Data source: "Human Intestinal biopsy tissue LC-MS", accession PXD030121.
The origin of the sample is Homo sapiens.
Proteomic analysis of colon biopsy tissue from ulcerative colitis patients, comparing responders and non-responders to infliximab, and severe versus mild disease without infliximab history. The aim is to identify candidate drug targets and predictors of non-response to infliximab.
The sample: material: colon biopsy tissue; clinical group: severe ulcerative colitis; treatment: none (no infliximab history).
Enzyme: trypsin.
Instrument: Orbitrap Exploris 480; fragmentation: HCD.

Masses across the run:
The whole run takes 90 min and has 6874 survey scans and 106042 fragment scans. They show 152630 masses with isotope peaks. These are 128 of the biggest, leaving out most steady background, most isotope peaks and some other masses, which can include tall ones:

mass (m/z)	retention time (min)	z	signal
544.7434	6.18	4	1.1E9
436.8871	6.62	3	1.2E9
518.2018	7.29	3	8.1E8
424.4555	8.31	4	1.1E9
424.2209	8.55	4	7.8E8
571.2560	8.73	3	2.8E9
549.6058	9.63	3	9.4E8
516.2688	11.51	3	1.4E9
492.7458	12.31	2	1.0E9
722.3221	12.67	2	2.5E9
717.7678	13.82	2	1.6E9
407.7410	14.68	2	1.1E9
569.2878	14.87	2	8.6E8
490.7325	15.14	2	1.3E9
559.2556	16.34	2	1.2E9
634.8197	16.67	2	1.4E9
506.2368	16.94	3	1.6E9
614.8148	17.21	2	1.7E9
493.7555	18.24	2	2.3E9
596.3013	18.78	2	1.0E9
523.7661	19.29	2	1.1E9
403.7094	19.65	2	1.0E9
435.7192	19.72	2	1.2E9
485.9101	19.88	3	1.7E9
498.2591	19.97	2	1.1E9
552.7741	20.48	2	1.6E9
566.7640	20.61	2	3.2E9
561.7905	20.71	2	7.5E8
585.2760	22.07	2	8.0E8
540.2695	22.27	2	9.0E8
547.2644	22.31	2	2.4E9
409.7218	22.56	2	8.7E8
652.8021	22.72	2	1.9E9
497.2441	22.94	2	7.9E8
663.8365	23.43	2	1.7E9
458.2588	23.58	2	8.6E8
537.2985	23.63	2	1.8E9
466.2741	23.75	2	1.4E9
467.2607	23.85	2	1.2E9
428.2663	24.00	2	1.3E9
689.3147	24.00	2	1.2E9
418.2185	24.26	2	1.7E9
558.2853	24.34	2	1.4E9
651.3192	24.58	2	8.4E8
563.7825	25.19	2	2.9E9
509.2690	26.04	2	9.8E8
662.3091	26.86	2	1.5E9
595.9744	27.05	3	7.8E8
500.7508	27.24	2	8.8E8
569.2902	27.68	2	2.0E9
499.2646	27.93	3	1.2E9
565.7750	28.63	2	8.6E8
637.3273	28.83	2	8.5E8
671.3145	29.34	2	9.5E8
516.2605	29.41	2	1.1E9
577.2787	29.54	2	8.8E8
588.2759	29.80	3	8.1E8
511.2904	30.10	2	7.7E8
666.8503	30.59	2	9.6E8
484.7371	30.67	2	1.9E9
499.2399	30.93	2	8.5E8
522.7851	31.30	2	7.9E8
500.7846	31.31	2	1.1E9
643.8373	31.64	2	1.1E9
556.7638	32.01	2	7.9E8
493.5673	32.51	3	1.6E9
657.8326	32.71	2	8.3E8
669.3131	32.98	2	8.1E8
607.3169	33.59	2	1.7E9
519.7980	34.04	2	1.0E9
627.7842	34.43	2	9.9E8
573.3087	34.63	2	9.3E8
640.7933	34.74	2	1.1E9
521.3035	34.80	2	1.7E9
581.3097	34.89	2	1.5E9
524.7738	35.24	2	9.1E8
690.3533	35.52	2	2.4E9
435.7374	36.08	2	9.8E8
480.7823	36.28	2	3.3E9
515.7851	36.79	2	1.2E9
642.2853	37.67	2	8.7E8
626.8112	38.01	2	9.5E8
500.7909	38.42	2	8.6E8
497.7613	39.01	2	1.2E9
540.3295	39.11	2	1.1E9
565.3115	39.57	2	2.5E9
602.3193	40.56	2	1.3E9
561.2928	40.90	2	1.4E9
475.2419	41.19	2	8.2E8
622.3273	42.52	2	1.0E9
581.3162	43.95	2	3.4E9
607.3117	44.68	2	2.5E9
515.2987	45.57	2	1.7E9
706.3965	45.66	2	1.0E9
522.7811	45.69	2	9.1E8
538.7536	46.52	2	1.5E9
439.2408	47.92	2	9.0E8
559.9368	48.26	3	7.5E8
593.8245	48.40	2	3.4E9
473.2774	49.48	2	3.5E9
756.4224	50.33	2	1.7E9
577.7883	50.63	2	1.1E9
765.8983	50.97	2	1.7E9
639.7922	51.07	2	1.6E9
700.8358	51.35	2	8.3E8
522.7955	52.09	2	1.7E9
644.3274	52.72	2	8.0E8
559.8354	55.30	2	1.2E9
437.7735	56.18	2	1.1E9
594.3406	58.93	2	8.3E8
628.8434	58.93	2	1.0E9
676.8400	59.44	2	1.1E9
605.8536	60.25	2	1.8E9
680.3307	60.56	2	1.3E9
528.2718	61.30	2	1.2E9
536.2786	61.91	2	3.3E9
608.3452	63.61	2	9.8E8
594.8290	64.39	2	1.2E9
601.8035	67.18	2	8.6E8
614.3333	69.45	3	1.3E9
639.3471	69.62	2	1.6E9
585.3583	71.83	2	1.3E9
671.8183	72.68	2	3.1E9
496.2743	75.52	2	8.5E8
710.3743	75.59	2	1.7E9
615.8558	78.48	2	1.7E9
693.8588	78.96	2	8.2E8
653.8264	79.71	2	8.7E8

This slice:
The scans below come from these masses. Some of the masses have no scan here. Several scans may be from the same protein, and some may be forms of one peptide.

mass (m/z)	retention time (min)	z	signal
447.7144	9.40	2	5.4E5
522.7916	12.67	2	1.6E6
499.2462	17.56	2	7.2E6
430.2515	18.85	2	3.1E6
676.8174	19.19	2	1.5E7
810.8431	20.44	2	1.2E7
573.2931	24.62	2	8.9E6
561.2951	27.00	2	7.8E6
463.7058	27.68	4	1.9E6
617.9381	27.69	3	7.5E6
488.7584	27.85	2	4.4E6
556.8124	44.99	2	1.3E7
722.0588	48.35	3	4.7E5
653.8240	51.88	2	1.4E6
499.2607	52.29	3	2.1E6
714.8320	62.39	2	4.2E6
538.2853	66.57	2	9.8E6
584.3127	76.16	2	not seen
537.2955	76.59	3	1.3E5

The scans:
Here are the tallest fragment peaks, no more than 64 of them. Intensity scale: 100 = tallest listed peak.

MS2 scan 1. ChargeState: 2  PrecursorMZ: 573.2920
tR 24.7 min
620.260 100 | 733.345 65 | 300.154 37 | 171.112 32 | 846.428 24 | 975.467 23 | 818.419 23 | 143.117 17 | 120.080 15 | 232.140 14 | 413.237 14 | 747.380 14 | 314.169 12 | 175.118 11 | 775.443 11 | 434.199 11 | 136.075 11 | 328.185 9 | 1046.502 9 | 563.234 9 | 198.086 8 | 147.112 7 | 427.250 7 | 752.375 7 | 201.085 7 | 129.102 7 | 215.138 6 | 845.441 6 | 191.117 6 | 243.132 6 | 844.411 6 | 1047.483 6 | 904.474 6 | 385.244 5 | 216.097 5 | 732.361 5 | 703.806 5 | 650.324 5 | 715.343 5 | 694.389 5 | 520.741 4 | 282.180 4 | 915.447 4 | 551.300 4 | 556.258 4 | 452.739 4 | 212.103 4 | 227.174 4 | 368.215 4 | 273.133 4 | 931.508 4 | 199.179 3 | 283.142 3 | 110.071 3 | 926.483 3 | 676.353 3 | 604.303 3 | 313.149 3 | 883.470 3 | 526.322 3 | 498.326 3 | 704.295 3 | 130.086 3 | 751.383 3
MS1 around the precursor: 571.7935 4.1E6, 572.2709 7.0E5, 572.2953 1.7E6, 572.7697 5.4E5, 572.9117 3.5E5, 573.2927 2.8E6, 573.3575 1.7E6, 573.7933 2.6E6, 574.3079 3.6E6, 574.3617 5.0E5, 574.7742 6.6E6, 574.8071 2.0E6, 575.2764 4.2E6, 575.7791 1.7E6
Best candidate: VAELLGESDGR
Confidence in the match: 0.99
From: Kinesin light chain 4 (KLC4, Q9NSK0)
Peaks accounted for:
mz,ion
143.117,a2
171.112,b2
175.118,y1
199.179,internal LL-CO
201.085,internal AE
215.138,internal EL-CO
227.174,internal LL
232.140,y2
243.132,internal EL
300.154,b3
314.169,internal AEL
385.244,a4
413.237,b4
427.250,internal AELL
434.199,y4
498.326,a5
526.322,b5
563.234,y5
620.260,y6
733.345,y7
846.428,y8
975.467,y9
1046.502,y10

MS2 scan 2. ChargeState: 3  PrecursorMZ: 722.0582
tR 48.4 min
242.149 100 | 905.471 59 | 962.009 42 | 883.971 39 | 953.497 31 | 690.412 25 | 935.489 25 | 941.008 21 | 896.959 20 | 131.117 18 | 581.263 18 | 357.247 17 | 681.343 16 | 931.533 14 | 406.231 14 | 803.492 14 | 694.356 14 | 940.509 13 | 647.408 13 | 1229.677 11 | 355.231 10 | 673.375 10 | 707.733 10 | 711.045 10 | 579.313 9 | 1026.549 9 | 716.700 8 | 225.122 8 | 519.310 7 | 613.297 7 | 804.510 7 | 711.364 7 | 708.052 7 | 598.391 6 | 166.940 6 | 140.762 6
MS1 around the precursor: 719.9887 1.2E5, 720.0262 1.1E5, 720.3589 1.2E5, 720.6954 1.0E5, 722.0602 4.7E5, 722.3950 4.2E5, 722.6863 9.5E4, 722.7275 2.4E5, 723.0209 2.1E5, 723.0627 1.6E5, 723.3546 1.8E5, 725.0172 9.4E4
Best candidate: IQIPRPDDPSNQIK[+43.0058]ITGTK
Confidence in the match: 0.40
Alternatives: other - 0.60
From: Vigilin (HDLBP, Q00341), if the peptide is right
Peaks accounted for:
mz,ion
225.122,b2-NH3
242.149,b2
355.231,b3
406.231,y4
519.310,y5
581.263,internal PRPDD
681.343,b12^2
690.412,y6
803.492,y7
896.959,y16-NH3^2
905.471,y16^2
935.489,b8
953.497,y17-NH3^2
962.009,y17^2
1229.677,y11

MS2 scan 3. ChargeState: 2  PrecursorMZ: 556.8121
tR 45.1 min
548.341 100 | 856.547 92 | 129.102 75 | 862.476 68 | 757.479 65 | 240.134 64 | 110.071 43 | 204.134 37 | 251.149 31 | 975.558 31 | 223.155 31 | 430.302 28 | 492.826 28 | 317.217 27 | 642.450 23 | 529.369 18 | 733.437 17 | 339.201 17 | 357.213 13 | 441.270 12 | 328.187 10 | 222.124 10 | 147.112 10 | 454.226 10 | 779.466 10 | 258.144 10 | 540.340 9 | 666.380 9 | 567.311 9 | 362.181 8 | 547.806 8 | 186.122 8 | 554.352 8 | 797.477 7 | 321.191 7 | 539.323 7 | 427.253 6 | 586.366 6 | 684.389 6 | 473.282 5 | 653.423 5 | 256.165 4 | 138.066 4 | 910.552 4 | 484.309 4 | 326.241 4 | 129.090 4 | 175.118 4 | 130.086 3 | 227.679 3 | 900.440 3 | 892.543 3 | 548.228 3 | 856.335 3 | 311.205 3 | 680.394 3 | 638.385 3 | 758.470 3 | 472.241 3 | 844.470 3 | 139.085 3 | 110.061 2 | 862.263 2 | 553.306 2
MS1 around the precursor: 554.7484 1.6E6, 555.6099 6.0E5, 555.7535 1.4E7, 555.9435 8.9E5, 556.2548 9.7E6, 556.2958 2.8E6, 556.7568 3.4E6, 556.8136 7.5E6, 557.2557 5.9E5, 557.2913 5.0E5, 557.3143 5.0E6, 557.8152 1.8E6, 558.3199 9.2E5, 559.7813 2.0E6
Best candidate: HLEFLGQLR
Confidence in the match: 0.99
From: Kinesin light chain 4 (KLC4, Q9NSK0) (or a close relative)
Peaks accounted for:
mz,ion
110.071,immonium H
175.118,y1
223.155,a2
251.149,b2
362.181,b3-H2O
473.282,y4
547.806,precursor-H2O^2
586.366,y5
733.437,y6
844.470,y7-H2O
862.476,y7
975.558,y8
Likely interfering peptide: EKVDLVLLGK (2+, m/z 557.34): y1 147.112, y2 204.134, b2 258.144, y3 317.217, b3 357.213, y4 430.302, b4 472.241, y5 529.369, y6 642.450, b6 684.389, y7 757.479, b7 797.477, y8 856.547

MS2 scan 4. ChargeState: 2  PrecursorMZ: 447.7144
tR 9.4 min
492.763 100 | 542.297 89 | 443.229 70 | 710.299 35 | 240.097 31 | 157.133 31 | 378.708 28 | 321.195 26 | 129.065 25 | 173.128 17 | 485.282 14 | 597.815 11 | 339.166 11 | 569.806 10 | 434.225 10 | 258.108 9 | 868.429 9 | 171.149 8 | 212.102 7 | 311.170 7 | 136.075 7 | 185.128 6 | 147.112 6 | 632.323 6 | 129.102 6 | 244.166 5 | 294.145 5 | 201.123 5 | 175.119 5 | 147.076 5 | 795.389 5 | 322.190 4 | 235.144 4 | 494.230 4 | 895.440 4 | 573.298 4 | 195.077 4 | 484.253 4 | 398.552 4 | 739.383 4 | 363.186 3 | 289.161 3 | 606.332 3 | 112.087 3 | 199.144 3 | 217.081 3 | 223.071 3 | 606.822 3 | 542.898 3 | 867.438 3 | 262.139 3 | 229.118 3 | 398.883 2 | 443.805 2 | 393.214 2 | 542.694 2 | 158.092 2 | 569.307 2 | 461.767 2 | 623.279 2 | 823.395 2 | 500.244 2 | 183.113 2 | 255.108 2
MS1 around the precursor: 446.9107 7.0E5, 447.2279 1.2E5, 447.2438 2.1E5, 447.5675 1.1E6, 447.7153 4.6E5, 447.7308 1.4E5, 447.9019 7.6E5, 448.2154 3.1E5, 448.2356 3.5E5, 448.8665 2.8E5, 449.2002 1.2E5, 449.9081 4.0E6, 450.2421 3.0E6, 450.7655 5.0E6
Best candidate: AISEMTDK
Confidence in the match: 0.90
From: ADP-ribosylation factor 4 (ARF4, P18085)
Peaks accounted for:
mz,ion
129.102,y1-H2O
147.112,y1
157.133,a2
185.128,b2
244.166,a3
262.139,y2
363.186,y3
494.230,y4
623.279,y5
710.299,y6
823.395,y7

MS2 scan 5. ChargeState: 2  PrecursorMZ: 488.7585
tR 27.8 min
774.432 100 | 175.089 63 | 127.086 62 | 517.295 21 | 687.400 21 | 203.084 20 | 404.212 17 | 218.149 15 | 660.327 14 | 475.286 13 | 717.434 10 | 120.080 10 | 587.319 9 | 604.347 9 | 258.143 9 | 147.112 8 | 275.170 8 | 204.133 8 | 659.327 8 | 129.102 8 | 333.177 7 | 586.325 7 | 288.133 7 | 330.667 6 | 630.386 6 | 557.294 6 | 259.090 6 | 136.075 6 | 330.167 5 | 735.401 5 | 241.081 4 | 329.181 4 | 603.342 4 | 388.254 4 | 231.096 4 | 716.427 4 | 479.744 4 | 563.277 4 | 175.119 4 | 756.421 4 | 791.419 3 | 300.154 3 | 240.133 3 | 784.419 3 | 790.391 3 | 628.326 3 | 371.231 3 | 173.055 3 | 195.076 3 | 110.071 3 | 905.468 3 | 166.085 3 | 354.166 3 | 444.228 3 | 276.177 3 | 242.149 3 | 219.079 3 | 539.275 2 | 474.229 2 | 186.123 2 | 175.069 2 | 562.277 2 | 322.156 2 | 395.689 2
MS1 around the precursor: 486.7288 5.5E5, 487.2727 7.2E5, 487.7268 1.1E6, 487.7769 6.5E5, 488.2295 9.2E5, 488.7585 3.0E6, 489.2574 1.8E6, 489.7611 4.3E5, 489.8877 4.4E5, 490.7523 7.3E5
Best candidate: AMSGLIADAK
Confidence in the match: 0.99
From: Proteasome subunit alpha type-5 (PSMA5, P28066)
Peaks accounted for:
mz,ion
129.102,y1-H2O
147.112,y1
175.089,a2
203.084,b2
218.149,y2
219.079,internal MS
240.133,internal SGL-H2O
258.143,internal SGL
300.154,internal IAD
333.177,y3
404.212,y4
517.295,y5
687.400,y7
756.421,y8-H2O
774.432,y8
905.468,y9

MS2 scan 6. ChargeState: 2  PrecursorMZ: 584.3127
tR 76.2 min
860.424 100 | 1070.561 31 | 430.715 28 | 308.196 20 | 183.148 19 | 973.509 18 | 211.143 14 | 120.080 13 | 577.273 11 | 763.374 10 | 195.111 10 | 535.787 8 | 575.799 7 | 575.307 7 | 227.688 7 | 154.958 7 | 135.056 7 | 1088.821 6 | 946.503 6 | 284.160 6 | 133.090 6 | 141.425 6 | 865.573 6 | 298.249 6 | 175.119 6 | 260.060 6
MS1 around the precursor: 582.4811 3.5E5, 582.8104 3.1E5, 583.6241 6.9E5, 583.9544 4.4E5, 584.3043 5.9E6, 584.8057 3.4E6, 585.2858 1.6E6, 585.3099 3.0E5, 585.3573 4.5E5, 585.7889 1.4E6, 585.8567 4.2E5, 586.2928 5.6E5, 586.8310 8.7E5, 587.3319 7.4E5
Best candidate: PPLPSVMSPSR
Confidence in the match: 0.99
From: Arfaptin-1 (ARFIP1, P53367)
Peaks accounted for:
mz,ion
175.119,y1
183.148,internal PL-CO
195.111,b2
211.143,internal PL
284.160,internal PSV
308.196,b3
430.715,y8^2
535.787,y10^2
575.307,precursor-H2O^2
575.799,precursor-NH3^2
577.273,y5
763.374,y7
860.424,y8
973.509,y9
1070.561,y10

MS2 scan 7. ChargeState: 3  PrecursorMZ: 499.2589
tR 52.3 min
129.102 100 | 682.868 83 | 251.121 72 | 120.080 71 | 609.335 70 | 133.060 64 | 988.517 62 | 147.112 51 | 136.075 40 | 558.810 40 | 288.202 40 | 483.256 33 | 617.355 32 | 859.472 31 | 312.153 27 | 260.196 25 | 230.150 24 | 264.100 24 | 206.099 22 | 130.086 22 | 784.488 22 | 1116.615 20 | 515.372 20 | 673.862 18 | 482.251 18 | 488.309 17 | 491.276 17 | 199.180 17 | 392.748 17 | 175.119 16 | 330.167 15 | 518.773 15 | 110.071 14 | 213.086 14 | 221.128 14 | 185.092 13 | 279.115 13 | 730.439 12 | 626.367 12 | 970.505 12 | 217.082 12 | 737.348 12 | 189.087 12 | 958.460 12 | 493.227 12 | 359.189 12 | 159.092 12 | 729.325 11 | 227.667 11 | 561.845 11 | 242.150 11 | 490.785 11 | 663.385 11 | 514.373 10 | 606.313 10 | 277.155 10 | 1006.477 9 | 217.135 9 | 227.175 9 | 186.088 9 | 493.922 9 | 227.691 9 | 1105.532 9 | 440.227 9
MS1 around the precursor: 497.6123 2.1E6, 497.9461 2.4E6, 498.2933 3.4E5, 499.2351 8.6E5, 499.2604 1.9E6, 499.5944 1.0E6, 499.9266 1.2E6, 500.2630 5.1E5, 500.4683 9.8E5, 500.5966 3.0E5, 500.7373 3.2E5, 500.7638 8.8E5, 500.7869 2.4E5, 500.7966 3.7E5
Best candidate: MFTKEELEEVIK
Confidence in the match: 0.99
From: Proteasome subunit alpha type-5 (PSMA5, P28066)
Peaks accounted for:
mz,ion
120.080,immonium F
129.102,y1-H2O
130.086,y1-NH3
147.112,y1
230.150,internal TK
251.121,a2
260.196,y2
279.115,b2
359.189,internal TKE
488.309,y4
558.810,y9^2
609.335,y10^2
617.355,y5
673.862,y11-H2O^2
682.868,y11^2
730.439,y6
859.472,y7
970.505,y8-H2O
988.517,y8
1116.615,y9

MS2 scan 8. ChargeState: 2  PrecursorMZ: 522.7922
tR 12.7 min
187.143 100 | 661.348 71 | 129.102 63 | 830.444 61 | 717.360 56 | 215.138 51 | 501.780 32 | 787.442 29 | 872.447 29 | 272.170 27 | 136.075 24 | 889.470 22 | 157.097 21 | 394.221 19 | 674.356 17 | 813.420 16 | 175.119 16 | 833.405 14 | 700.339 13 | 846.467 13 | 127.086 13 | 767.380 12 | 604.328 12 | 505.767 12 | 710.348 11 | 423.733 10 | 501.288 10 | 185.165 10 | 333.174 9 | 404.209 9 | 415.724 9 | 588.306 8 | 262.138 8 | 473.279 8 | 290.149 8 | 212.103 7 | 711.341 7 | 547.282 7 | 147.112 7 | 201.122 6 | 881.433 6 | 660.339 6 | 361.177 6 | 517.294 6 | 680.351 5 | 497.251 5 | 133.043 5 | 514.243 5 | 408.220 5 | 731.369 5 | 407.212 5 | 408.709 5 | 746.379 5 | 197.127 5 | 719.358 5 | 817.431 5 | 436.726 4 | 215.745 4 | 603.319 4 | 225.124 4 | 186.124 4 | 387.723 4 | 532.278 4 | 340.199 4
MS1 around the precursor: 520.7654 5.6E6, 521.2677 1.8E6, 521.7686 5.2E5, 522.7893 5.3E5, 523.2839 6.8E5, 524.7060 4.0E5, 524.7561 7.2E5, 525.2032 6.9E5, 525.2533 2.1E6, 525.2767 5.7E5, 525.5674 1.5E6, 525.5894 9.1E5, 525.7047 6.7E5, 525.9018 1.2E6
Best candidate: TIIGQK[+43.0058]GER
Confidence in the match: 0.90
From: Vigilin (HDLBP, Q00341)
Peaks accounted for:
mz,ion
175.119,y1
187.143,a2
197.127,b2-H2O
215.138,b2
361.177,y3
407.212,y7-NH3^2
415.724,y7^2
532.278,y4
660.339,y5
700.339,y6-NH3
717.360,y6
813.420,y7-NH3
830.444,y7

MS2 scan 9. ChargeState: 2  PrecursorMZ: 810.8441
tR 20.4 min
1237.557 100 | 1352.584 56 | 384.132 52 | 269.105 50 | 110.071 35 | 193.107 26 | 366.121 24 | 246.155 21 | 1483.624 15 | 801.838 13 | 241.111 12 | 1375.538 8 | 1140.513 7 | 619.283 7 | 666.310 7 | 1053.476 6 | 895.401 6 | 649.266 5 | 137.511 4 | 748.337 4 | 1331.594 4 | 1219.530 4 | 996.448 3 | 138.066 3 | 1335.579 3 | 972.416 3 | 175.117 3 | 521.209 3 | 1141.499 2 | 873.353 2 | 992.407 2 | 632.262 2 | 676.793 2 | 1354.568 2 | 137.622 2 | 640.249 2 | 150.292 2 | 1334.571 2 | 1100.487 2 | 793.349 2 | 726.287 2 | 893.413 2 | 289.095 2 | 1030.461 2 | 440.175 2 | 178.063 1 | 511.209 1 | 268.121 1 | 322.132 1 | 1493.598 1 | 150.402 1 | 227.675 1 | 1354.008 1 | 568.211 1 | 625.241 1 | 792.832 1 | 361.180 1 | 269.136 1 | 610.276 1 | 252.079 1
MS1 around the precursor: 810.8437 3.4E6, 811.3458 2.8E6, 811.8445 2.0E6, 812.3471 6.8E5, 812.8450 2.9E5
Best candidate: HMDPSGTFVQC[+57.0215]DAR
Confidence in the match: 0.99
From: Proteasome subunit alpha type-5 (PSMA5, P28066)
Peaks accounted for:
mz,ion
110.071,immonium H
175.117,y1
241.111,a2
246.155,y2
269.105,b2
289.095,internal QC[+57.0215]
361.180,y3
366.121,b3-H2O
384.132,b3
521.209,y4
568.211,b5
610.276,y11-H2O^2
619.283,y11^2
625.241,b6
649.266,y5
676.793,y12^2
726.287,b7
748.337,y6
801.838,precursor-H2O^2
873.353,b8
895.401,y7
972.416,b9
996.448,y8
1053.476,y9
1100.487,b10
1140.513,y10
1219.530,y11-H2O
1237.557,y11
1334.571,y12-H2O
1335.579,y12-NH3
1352.584,y12
1375.538,b12
1483.624,y13

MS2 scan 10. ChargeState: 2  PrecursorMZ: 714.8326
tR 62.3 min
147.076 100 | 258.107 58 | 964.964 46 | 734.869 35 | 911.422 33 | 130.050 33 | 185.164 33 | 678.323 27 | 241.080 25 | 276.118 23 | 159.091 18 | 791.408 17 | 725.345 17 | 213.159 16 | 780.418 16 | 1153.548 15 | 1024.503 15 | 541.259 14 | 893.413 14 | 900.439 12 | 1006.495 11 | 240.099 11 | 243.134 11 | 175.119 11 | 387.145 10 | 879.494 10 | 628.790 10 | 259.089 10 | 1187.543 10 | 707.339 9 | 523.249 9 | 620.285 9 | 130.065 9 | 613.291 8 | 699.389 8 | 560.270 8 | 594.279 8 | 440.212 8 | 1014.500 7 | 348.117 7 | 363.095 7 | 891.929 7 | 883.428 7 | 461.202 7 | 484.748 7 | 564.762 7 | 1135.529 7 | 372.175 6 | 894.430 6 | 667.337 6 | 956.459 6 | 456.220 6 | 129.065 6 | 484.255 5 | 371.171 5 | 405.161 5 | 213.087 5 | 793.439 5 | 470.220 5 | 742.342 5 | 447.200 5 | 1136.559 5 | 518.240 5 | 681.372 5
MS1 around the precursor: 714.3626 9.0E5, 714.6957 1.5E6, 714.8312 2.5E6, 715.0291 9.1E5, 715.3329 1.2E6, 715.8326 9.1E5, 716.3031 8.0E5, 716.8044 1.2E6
Best candidate: TPGVDAPSWLEEQ
Confidence in the match: 0.99
From: Arfaptin-1 (ARFIP1, P53367)
Peaks accounted for:
mz,ion
129.065,y1-H2O
130.050,y1-NH3
147.076,y1
159.091,immonium W
243.134,internal LE
258.107,y2-H2O
259.089,y2-NH3
276.118,y2
371.171,internal PSW
372.175,internal LEE
387.145,y3-H2O
405.161,y3
440.212,internal PGVDA
470.220,b5
484.255,internal PSWL
518.240,y4
523.249,b6-H2O
541.259,b6
613.291,internal PSWLE
707.339,b8-H2O
725.345,b8
742.342,internal PSWLEE
883.428,a9
893.413,b9-H2O
911.422,b9
1006.495,b10-H2O
1024.503,b10
1135.529,b11-H2O
1153.548,b11

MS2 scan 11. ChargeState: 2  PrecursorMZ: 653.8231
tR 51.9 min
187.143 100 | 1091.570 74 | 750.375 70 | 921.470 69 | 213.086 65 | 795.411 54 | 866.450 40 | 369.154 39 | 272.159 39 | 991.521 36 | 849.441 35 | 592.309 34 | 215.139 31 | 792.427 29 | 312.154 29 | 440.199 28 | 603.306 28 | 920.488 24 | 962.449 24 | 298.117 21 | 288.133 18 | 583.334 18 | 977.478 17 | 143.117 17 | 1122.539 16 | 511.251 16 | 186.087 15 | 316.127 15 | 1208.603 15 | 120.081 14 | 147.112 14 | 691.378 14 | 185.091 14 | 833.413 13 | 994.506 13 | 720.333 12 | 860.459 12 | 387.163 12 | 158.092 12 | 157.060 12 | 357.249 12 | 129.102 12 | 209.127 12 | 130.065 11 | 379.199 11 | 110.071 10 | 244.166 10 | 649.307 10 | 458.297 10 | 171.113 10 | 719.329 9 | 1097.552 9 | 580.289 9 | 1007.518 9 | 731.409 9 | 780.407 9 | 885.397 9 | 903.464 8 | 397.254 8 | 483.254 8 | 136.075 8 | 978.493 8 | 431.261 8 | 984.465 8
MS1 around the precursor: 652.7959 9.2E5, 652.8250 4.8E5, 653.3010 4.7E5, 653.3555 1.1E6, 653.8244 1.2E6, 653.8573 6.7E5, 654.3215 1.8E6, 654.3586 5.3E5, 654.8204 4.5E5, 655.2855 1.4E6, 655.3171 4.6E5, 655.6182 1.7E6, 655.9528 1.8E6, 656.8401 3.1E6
Best candidate: EWAAVFGDGQVK
Confidence in the match: 0.99
From: Islet cell autoantigen 1 (ICA1, Q05084)
Peaks accounted for:
mz,ion
120.081,immonium F
129.102,y1-H2O
147.112,y1
288.133,a2
298.117,b2-H2O
316.127,b2
369.154,b3-H2O
387.163,b3
431.261,y4
440.199,b4-H2O
580.289,y11-H2O^2
603.306,y6
750.375,y7
849.441,y8
903.464,y9-NH3
920.488,y9
991.521,y10

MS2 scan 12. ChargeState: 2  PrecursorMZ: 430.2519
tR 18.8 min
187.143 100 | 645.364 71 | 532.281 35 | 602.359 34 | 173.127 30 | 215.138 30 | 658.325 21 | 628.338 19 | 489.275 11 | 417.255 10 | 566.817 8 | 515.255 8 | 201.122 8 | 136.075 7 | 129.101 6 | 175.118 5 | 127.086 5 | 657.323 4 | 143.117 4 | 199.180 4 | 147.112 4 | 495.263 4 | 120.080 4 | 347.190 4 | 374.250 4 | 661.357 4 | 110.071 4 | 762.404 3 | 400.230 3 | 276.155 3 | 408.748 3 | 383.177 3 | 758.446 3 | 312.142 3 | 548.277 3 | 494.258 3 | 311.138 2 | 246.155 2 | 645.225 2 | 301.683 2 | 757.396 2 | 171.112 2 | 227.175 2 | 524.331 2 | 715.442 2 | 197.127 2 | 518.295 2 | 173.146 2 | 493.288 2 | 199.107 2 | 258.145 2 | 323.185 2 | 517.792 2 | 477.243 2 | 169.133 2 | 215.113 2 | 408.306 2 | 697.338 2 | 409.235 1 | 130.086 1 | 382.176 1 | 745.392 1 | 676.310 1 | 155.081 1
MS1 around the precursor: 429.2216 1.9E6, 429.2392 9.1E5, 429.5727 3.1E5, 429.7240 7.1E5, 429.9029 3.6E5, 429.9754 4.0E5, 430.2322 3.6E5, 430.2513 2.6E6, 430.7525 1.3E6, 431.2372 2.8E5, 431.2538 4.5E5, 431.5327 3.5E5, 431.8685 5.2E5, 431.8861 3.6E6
Best candidate: TLIDK[+43.0058]AR
Confidence in the match: 0.90
From: Proteasome subunit alpha type-5 (PSMA5, P28066)
Peaks accounted for:
mz,ion
175.118,y1
187.143,a2
197.127,b2-H2O
199.180,internal LI-CO
215.138,b2
227.175,internal LI
246.155,y2
323.185,y5^2
400.230,y3-NH3
417.255,y3
515.255,y4-NH3
532.281,y4
628.338,y5-NH3
645.364,y5
758.446,y6

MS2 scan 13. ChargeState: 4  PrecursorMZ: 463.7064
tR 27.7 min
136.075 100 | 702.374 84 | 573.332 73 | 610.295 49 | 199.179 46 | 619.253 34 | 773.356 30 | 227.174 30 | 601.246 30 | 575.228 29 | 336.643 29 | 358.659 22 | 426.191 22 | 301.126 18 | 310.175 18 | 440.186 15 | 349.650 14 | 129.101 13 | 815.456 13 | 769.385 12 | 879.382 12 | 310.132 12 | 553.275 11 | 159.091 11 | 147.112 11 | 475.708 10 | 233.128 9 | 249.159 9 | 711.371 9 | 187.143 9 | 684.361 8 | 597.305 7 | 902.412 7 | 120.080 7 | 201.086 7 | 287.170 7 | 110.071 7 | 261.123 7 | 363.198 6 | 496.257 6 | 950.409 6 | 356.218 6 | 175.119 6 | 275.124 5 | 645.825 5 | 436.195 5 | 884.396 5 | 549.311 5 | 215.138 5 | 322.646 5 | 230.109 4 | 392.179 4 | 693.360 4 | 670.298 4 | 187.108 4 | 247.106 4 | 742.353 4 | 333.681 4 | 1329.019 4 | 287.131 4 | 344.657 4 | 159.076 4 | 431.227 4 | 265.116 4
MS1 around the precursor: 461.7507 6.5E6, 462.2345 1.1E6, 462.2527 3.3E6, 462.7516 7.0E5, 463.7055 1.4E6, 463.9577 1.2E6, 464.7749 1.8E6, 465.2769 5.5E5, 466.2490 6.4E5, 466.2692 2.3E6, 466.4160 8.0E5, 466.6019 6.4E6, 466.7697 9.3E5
Best candidate: HHEGGTPYAEYGGWYK
Confidence in the match: 0.99
From: Kinesin light chain 4 (KLC4, Q9NSK0)
Peaks accounted for:
mz,ion
110.071,immonium H
129.101,y1-H2O
136.075,immonium Y
147.112,y1
159.076,internal GT
159.091,immonium W
201.086,internal AE
233.128,internal PY-CO
261.123,internal PY
275.124,b2
301.126,b6-H2O^2
310.132,b6^2
310.175,y2
349.650,b7-H2O^2
358.659,b7^2
440.186,b8^2
475.708,b9^2
496.257,y3
553.275,y4
601.246,b6-H2O
610.295,y5
619.253,b6
773.356,y6
879.382,b8
884.396,y7-H2O
902.412,y7
950.409,b9

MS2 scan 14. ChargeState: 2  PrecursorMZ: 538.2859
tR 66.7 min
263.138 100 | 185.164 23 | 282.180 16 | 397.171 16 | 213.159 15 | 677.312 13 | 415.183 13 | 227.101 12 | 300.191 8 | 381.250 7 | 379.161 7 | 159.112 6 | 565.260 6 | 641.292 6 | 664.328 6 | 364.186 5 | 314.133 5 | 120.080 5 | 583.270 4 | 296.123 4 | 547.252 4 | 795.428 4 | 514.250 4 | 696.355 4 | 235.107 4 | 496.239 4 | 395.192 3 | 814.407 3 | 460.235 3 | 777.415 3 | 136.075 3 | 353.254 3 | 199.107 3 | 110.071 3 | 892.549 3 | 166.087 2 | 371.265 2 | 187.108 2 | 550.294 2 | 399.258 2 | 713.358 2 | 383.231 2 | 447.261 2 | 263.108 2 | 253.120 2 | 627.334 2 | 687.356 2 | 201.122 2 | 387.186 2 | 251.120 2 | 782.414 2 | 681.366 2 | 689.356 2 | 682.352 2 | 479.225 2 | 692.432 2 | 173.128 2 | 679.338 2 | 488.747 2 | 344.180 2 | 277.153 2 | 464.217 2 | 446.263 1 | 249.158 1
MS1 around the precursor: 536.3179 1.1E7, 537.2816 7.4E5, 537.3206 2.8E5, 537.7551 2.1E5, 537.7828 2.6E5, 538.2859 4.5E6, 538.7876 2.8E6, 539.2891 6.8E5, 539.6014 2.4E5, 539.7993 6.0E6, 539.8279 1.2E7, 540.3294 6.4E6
Best candidate: VLSVPESTPF
Confidence in the match: 0.99
From: Ubiquitin-fold modifier 1 (UFM1, P61960)
Peaks accounted for:
mz,ion
120.080,immonium F
159.112,internal SV-CO
166.087,y1
173.128,internal LS-CO
185.164,a2
187.108,internal SV
199.107,internal TP
201.122,internal LS
213.159,b2
227.101,internal PE
263.138,y2
282.180,b3-H2O
296.123,internal PES-H2O
300.191,b3
314.133,internal PES
364.186,y3
371.265,a4
381.250,b4-H2O
399.258,b4
415.183,internal PEST
677.312,y6
795.428,b8-H2O

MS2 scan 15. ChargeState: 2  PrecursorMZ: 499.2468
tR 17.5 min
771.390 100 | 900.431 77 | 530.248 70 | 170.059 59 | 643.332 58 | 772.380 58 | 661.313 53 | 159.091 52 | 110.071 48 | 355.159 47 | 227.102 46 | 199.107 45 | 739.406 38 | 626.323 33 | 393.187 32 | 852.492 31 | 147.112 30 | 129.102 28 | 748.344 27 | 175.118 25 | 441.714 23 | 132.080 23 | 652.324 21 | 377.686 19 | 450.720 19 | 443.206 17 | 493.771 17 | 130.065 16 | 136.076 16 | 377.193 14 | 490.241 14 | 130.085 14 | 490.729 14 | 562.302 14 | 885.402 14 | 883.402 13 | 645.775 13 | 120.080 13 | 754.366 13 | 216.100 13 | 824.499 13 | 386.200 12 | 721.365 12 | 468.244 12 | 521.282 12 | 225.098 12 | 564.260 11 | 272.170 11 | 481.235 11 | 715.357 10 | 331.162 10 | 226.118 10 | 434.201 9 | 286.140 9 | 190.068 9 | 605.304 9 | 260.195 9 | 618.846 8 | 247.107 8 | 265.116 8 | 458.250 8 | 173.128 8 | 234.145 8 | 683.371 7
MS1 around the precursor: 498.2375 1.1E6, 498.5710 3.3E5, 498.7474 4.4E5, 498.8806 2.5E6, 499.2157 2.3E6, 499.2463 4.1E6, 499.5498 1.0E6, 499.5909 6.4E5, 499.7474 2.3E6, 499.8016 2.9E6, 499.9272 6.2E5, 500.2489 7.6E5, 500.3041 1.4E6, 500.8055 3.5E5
Best candidate: PEQLHSMR
Confidence in the match: 0.99
From: Cytochrome c oxidase assembly factor 3 homolog, mitochondrial (COA3, Q9Y2R0)
Peaks accounted for:
mz,ion
110.071,immonium H
175.118,y1
199.107,a2
225.098,internal HS
227.102,b2
355.159,b3
377.193,y6-H2O^2
377.686,y6-NH3^2
386.200,y6^2
393.187,y3
441.714,y7-H2O^2
450.720,y7^2
468.244,b4
490.241,precursor-H2O^2
490.729,precursor-NH3^2
530.248,y4
605.304,b5
643.332,y5
754.366,y6-NH3
771.390,y6
883.402,y7-NH3
900.431,y7

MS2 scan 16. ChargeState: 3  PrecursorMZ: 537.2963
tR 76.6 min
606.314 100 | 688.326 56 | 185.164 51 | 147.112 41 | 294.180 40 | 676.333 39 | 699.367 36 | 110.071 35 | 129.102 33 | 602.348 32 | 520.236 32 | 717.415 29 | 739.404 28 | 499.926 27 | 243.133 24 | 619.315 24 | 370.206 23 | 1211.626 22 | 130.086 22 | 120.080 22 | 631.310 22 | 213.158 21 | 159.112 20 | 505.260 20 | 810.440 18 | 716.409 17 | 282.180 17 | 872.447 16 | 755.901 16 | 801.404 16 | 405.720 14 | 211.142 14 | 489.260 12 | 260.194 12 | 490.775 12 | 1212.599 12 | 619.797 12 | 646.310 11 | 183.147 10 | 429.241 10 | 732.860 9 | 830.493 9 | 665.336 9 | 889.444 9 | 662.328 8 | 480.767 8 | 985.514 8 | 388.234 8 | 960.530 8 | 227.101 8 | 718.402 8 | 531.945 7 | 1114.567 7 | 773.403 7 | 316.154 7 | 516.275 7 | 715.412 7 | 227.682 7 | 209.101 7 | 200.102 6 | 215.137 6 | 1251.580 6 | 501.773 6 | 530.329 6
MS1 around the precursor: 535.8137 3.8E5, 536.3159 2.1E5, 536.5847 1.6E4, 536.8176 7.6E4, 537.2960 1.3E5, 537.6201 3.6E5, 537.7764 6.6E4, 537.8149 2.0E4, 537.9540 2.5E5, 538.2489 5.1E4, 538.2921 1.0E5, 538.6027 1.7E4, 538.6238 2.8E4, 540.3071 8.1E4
Best candidate: VLSVPESTPFTAVLK plus a sodium ion in place of a proton (+21.982 Da), site not determined
Confidence in the match: 0.90
From: Ubiquitin-fold modifier 1 (UFM1, P61960)
Peaks accounted for:
mz,ion
120.080,immonium F
129.102,y1-H2O
130.086,y1-NH3
147.112,y1
185.164,a2
213.158,b2
260.194,y2
282.180,b3-H2O
388.234,y7^2
516.275,internal PFTAV
606.314,y11^2
699.367,y13^2
755.901,y14^2
1114.567,y10
1211.626,y11

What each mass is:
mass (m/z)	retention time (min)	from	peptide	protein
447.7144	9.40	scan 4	AISEMTDK	ARF4
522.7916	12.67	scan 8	TIIGQK[+43.0058]GER	HDLBP
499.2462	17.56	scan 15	PEQLHSMR	COA3
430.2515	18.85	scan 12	TLIDK[+43.0058]AR	PSMA5
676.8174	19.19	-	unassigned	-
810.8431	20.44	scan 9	HMDPSGTFVQC[+57.0215]DAR	PSMA5
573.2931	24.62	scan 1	VAELLGESDGR	KLC4
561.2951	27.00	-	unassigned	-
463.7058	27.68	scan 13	HHEGGTPYAEYGGWYK	KLC4
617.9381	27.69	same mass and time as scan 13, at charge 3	HHEGGTPYAEYGGWYK	KLC4
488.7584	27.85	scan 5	AMSGLIADAK	PSMA5
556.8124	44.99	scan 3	HLEFLGQLR	KLC4 (or a close relative)
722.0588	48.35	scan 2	IQIPRPDDPSNQIK[+43.0058]ITGTK (only a guess)	HDLBP, if the peptide is right
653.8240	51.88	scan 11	EWAAVFGDGQVK	ICA1
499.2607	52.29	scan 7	MFTKEELEEVIK	PSMA5
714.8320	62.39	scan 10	TPGVDAPSWLEEQ	ARFIP1
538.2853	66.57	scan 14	VLSVPESTPF	UFM1
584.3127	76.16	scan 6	PPLPSVMSPSR	ARFIP1
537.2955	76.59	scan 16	VLSVPESTPFTAVLK and a sodium ion in place of a proton (+21.982 Da), position not fixed by the fragments	UFM1

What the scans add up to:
- Scans 1, 3 and 13: 3 peptides of Kinesin light chain 4 (KLC4, Q9NSK0). These scans cover residues 146-154, 439-454 and 506-516 of its 619 residues. 1 of the peptides could also come from a close relative.
- Scans 5, 7, 9 and 12: 4 peptides of Proteasome subunit alpha type-5 (PSMA5, P28066). These scans cover residues 77-93, 155-168 and 228-239 of its 241 residues.
- Scans 6 and 10: 2 peptides of Arfaptin-1 (ARFIP1, P53367). These scans cover residues 72-82 and 361-373 of its 373 residues.
- Scans 14 and 16: 2 peptides of Ubiquitin-fold modifier 1 (UFM1, P61960). These scans cover residues 20-34 of its 85 residues.